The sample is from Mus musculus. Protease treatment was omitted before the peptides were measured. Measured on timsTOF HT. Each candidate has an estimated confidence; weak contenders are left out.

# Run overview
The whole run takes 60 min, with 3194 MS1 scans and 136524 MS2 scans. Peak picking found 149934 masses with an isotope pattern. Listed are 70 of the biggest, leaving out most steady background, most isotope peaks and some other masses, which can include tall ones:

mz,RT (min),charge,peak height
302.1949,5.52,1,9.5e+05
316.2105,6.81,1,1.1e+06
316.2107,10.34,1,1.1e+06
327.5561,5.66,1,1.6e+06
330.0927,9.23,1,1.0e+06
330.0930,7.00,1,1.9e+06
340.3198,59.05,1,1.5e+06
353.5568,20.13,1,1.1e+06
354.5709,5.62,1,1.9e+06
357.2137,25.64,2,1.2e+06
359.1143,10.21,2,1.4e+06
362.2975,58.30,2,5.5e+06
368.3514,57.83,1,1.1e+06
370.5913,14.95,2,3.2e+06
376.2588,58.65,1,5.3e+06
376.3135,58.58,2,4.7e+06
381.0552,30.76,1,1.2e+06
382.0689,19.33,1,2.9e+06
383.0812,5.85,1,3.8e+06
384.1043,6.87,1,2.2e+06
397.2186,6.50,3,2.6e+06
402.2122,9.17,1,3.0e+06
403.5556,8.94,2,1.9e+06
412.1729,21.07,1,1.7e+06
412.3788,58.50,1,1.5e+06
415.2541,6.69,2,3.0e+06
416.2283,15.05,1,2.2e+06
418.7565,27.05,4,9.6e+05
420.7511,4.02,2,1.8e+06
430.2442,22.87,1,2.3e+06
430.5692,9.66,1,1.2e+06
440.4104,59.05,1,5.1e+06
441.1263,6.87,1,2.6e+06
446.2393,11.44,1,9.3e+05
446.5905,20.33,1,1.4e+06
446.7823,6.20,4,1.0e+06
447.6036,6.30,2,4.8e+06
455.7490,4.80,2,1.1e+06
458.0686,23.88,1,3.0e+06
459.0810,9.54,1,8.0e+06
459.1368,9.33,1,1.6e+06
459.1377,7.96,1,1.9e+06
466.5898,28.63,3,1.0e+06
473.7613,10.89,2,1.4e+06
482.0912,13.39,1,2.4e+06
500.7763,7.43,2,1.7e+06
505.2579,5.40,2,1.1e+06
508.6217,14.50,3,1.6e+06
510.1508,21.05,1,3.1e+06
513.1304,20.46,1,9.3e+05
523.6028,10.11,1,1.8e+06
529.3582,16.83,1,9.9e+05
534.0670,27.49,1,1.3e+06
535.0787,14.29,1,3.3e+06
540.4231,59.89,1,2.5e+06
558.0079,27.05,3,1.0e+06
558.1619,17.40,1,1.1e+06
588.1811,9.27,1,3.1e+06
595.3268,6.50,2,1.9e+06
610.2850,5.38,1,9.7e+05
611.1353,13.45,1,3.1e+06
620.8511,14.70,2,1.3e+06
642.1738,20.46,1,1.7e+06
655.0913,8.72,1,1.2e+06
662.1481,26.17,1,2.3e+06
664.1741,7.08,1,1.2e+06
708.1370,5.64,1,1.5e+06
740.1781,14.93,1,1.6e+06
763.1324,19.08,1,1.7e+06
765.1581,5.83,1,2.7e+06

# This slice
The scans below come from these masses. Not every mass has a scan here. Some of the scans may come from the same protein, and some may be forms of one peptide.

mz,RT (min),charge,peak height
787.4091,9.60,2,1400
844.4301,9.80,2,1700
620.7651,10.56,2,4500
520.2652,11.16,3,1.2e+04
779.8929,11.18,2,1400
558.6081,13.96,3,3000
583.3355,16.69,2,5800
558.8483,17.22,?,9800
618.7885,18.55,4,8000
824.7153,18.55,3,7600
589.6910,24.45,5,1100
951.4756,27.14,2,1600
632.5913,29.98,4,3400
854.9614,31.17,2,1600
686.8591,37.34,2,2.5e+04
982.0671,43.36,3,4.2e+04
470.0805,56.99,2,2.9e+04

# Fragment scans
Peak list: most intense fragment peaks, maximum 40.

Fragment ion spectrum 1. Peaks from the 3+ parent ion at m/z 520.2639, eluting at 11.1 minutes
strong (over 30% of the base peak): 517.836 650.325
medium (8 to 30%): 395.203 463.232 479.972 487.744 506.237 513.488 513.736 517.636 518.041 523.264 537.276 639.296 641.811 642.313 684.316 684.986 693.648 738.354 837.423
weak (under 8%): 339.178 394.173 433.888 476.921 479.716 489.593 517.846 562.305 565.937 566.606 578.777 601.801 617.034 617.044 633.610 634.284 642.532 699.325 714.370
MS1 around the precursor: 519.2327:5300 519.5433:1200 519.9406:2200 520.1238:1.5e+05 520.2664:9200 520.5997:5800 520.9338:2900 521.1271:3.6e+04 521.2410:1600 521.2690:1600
Candidates:
1) MKPEVHVNYRATN (99%)
Peaks accounted for:
y11^2 650.325
y6 738.354
y7 837.423
y11-NH3^2+i 642.313
y9^2 537.276
y8^2 487.744
y11-NH3^2 641.811
int(PEVH) 463.232
y12^2 714.370
y11^3 433.888
y10^2 601.801

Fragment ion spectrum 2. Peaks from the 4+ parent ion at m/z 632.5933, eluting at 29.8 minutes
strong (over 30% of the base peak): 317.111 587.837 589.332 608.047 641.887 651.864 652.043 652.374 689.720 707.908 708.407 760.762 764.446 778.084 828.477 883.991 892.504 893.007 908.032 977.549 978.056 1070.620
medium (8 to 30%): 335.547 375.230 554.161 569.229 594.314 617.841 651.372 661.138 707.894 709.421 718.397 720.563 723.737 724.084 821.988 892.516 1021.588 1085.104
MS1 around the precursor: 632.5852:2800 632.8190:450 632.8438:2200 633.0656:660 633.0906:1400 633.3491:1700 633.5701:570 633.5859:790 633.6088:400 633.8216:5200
Candidates:
1) [Acetyl]-TSQSQGIQQLLQAEKRAKDKLD (90%)
Peaks accounted for:
y17^2+i 978.056
y14^2 828.477
y13^2 764.446
y17^2 977.549
y12^2 707.908
y15^2 892.504
y15-NH3^2 883.991
y17^3 652.043
y19^3 723.737
y3 375.230
y19^2 1085.104
y11^2 651.372

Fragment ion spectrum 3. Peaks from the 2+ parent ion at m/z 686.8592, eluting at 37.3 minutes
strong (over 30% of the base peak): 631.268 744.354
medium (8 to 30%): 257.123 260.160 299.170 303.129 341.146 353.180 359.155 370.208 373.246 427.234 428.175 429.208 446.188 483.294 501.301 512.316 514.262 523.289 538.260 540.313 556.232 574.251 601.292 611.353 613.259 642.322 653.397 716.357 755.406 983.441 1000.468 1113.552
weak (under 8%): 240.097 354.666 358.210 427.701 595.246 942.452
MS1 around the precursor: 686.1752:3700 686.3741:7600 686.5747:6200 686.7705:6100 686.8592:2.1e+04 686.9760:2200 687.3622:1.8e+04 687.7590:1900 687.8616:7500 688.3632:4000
Candidates:
1) [Acetyl]-TSQSQGIQQLLQ (99%)
Peaks accounted for:
b6 631.268
b7 744.354
b4-H2O 428.175
b5 574.251
b4 446.188
b10 1113.552
y2 260.160
int(IQQ) 370.208
y4 501.301
b9 1000.468
b6-H2O 613.259
int(QGI) 299.170
b3 359.155
b3-H2O 341.146
y3 373.246
a7 716.357
b5-H2O 556.232
b9-NH3 983.441
y4-H2O 483.294
int(QQ) 257.123
int(SQS) 303.129

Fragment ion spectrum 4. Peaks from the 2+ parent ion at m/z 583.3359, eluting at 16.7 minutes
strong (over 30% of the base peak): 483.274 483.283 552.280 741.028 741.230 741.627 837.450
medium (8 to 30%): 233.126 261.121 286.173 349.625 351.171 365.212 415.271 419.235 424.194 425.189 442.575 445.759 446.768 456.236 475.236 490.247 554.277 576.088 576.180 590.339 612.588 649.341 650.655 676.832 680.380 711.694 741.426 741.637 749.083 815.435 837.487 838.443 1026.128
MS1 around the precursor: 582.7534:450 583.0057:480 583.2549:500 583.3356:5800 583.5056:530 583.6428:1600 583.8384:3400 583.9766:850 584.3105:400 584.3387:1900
Candidates:
1) KPYYKPLGSI (50%)
2) SIKPYYKPLG (10%)
The fragments do not clearly separate these candidates.
Peaks accounted for, assuming the first:
b4 552.280
b7^2 445.759
b5 680.380

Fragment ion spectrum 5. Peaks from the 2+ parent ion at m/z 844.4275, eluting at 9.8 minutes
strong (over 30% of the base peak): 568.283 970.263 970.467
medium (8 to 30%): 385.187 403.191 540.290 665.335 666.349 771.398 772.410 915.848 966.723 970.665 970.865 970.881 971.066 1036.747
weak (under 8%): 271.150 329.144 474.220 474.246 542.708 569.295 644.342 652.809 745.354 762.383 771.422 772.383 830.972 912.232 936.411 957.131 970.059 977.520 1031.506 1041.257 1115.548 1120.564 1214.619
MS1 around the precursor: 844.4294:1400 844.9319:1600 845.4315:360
Candidates:
1) NRAPEPPPQQVAQQQ (99%)
Peaks accounted for:
b5 568.283
b9-NH3 970.467
b6 665.335
y3 403.191
b14^2 771.398
b11 1214.619
y10 1120.564
b7-NH3 745.354
b7 762.383
b2 271.150
b10 1115.548
y4 474.220

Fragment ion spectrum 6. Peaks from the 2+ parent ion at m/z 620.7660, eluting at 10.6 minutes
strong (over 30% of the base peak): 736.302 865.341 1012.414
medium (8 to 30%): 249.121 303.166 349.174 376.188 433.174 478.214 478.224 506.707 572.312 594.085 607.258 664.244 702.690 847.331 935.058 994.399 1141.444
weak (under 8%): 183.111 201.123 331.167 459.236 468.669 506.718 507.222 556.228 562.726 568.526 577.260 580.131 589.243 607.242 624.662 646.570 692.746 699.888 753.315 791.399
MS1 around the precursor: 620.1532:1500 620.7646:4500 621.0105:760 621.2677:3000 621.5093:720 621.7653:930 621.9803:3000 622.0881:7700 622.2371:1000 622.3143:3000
Candidates:
1) VEFEEEESDK (99%)
Peaks accounted for:
y8 1012.414
y6 736.302
y7 865.341
y7-H2O 847.331
y8^2 506.707
b3 376.188
y5 607.258
y9 1141.444
y4 478.214
y8-H2O 994.399
y3 349.174
y7^2 433.174
y9-NH3^2 562.726
y5-H2O 589.243
a2 201.123
y3-H2O 331.167

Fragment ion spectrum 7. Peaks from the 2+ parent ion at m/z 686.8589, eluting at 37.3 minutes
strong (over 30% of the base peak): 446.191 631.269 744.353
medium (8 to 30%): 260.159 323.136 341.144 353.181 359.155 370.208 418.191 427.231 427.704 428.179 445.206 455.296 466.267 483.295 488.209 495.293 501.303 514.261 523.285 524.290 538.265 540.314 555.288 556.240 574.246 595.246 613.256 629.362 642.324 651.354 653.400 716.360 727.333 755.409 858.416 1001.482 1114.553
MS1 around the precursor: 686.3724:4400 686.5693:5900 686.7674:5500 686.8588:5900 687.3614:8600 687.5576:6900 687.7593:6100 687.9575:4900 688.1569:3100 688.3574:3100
The same precursor as scan 3 and at about the same time. The peaks in common include that scan's b3, b4, b5, b6, b7, y2 and y4.
Candidates:
1) [Acetyl]-TSQSQGIQQLLQ (99%)
Peaks accounted for:
b6 631.269
b4 446.191
b7 744.353
y2 260.159
y4-H2O 483.295
int(IQQ) 370.208
b6-H2O 613.256
int(QGIQ) 427.231
b4-H2O 428.179
b3 359.155
y4 501.303
y5 629.362
b5 574.246
b3-H2O 341.144
b7-NH3 727.333
a7 716.360
a4 418.191
b5-H2O 556.240

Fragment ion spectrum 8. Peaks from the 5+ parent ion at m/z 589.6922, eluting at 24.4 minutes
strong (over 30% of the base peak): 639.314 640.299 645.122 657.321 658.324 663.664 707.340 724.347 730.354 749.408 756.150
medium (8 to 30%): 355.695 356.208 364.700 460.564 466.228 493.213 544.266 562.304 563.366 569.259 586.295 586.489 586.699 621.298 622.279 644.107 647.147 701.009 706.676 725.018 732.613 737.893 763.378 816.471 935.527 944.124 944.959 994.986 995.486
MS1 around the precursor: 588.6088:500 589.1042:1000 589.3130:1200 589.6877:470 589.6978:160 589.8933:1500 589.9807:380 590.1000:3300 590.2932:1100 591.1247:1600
Candidates:
1) QAKEEAVAETDQYRMQMEKDFRLK (90%)
Peaks accounted for:
y17^3 730.354
b6-NH3 640.299
y15^3 663.664
b6 657.321
b6-H2O 639.314
y4 563.366
y16^3 706.676
y15^2+i 995.486
y7 935.527
b5-NH3 569.259
y15^2 994.986
y18^3 763.378

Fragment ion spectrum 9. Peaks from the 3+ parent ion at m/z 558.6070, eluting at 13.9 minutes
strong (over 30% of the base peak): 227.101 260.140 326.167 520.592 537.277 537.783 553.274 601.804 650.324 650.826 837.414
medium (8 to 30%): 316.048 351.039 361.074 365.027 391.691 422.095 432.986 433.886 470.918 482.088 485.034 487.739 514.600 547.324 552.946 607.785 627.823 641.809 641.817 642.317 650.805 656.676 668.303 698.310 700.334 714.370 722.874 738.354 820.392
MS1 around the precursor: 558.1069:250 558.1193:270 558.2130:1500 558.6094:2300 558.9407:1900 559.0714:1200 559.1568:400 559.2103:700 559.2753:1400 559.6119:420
Against scan 1, this peptide measures about 115.03 Da heavier. Shared peaks include scan 1's y6, y7, y8^2, y9^2, y10^2, y11^2, y11^3 and y12^2.
Candidates:
1) DMKPEVHVNYRATN (99%)
Peaks accounted for:
y9^2+i 537.783
y9^2 537.277
y11^2 650.324
y7 837.414
y10^2 601.804
y8^2 487.739
y11^3 433.886
y12^2 714.370
y7-NH3 820.392
y11-NH3^2 641.809
y6 738.354
b6 700.334

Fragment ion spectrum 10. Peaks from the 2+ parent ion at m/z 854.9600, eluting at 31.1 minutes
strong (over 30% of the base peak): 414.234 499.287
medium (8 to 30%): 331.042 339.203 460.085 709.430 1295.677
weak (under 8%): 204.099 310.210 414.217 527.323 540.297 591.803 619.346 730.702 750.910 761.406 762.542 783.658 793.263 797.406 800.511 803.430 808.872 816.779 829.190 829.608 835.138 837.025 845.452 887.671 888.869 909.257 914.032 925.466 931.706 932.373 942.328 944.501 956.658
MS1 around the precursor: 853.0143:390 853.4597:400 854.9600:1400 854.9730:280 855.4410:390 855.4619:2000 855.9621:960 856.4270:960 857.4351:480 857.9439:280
Candidates:
1) AGEKIPLSQEEIPLQG (90%)
Peaks accounted for:
y4 414.234
b5 499.287
int(PLQ) 339.203
b12 1295.677
b7 709.430
y5 527.323
y2 204.099
b11^2 591.803

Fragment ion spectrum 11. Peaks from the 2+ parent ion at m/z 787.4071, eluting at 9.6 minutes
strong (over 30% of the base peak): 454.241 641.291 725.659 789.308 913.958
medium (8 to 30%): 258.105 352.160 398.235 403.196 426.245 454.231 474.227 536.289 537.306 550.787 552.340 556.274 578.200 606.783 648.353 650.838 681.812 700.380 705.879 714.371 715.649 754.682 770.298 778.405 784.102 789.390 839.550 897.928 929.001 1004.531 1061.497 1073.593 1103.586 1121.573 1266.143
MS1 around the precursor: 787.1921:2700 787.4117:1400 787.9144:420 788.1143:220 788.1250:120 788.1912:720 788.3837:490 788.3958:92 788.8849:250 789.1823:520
Relative to scan 5, the neutral mass is about 114.04 Da lighter. Recurring here: scan 5's y3 and y4. Shifted by that mass, divided by the ion's charge: that scan's b5 to 454.241 (b4 here), b7 to 648.353 (b6 here), b14^2 to 714.371 (b13^2 here).
Candidates:
1) RAPEPPPQQVAQQQ (90%)
Peaks accounted for:
b4 454.241
b10^2 550.787
b13^2 714.371
y2-NH3 258.105
a4 426.245
precursor-H2O^2 778.405
y4 474.227
y3 403.196
y5-NH3 556.274
b6 648.353

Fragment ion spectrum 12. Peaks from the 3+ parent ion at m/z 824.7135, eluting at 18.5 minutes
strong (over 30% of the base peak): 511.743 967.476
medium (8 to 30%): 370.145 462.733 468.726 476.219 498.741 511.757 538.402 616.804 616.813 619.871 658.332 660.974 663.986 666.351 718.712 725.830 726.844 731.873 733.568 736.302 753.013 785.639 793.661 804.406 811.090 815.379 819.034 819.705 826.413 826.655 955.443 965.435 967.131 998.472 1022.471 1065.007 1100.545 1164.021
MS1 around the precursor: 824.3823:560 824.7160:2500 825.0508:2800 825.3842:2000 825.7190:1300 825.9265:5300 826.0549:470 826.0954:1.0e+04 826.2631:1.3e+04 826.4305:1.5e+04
Candidates:
1) SEGAQANRHAPLVEFEEEESDK (90%)
Peaks accounted for:
b10^2 511.743
b9^2 476.219
precursor-NH3^3 819.034
b13^2 666.351
y12^2 725.830
b12^2 616.813
y6 736.302
b15^2 804.406
b10 1022.471

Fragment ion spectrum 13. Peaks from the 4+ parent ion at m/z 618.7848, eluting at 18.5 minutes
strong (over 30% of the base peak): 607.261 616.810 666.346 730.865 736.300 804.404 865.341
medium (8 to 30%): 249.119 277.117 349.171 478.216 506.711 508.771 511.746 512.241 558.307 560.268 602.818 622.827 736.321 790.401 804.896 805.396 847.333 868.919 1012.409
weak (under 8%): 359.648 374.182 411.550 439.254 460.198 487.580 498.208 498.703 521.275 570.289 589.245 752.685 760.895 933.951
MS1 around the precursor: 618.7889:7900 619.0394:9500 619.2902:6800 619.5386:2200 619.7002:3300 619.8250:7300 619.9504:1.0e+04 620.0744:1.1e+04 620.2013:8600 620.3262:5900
Same neutral mass as scan 12, at another charge and at about the same time. The peaks in common include scan 12's b10^2, b12^2, b13^2, b15^2 and y6.
Candidates:
1) SEGAQANRHAPLVEFEEEESDK (99%)
Peaks accounted for:
b14^2 730.865
y6 736.300
b13^2 666.346
b12^2 616.810
y5 607.261
y7 865.341
b15^2 804.404
b16^2 868.919
int(EF) 277.117
y4 478.216
y8 1012.409
y8^2 506.711
y7-H2O 847.333
y3 349.171
b10^2 511.746
b11^2 560.268
y20^3 752.685
y4-H2O 460.198
y5-H2O 589.245
int(PLVE) 439.254
b14^3 487.580
y6-H2O^2 359.648
b12^3 411.550

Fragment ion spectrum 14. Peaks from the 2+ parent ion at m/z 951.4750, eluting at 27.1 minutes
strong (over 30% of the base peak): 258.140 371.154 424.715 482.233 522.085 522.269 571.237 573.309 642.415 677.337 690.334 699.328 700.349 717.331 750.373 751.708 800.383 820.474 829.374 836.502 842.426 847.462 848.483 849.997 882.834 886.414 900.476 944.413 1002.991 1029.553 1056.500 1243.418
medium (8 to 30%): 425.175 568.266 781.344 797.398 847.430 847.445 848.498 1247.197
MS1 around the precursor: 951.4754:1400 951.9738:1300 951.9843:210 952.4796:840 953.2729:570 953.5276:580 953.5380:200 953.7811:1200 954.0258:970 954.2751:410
Candidates:
1) YIKDDVILNEPSADAPAA (60%)
Peaks accounted for:
y8 699.328
y3 258.140
b7 847.462

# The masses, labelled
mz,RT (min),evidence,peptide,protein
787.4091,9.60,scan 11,RAPEPPPQQVAQQQ,Chd4
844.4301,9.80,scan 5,NRAPEPPPQQVAQQQ,Chd4
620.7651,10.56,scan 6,VEFEEEESDK,Mccc1
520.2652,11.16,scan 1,MKPEVHVNYRATN,Atp6v1g3
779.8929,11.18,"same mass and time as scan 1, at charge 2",MKPEVHVNYRATN,Atp6v1g3
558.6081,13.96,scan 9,DMKPEVHVNYRATN,Atp6v1g3
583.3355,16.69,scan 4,KPYYKPLGSI (uncertain),-
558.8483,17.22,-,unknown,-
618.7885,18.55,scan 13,SEGAQANRHAPLVEFEEEESDK,Mccc1
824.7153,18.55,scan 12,SEGAQANRHAPLVEFEEEESDK,Mccc1
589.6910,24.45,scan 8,QAKEEAVAETDQYRMQMEKDFRLK,Atp6v1g3
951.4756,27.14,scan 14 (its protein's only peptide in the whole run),YIKDDVILNEPSADAPAA (uncertain),"Itm2b, if the peptide is right (rests on one peptide)"
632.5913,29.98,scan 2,[Acetyl]-TSQSQGIQQLLQAEKRAKDKLD,Atp6v1g3
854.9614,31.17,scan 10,AGEKIPLSQEEIPLQG,Mccc1
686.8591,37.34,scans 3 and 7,[Acetyl]-TSQSQGIQQLLQ,Atp6v1g3
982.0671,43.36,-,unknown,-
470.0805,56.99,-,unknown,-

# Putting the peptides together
- Scans 1, 2, 3, 7, 8 and 9: 5 peptides of V-type proton ATPase subunit G 3 (Atp6v1g3, Q8BMC1). These scans cover residues 2-23, 35-58 and 105-118 of its 118 residues.
- Scans 5 and 11: 2 peptides of Chromodomain-helicase-DNA-binding protein 4 (Chd4, Q6PDQ2). These scans cover residues 1901-1915 of its 1915 residues.
- Scans 6, 10, 12 and 13: 3 peptides of Methylcrotonoyl-CoA carboxylase subunit alpha, mitochondrial (Mccc1, Q99MR8). These scans cover residues 360-375 and 696-717 of its 717 residues.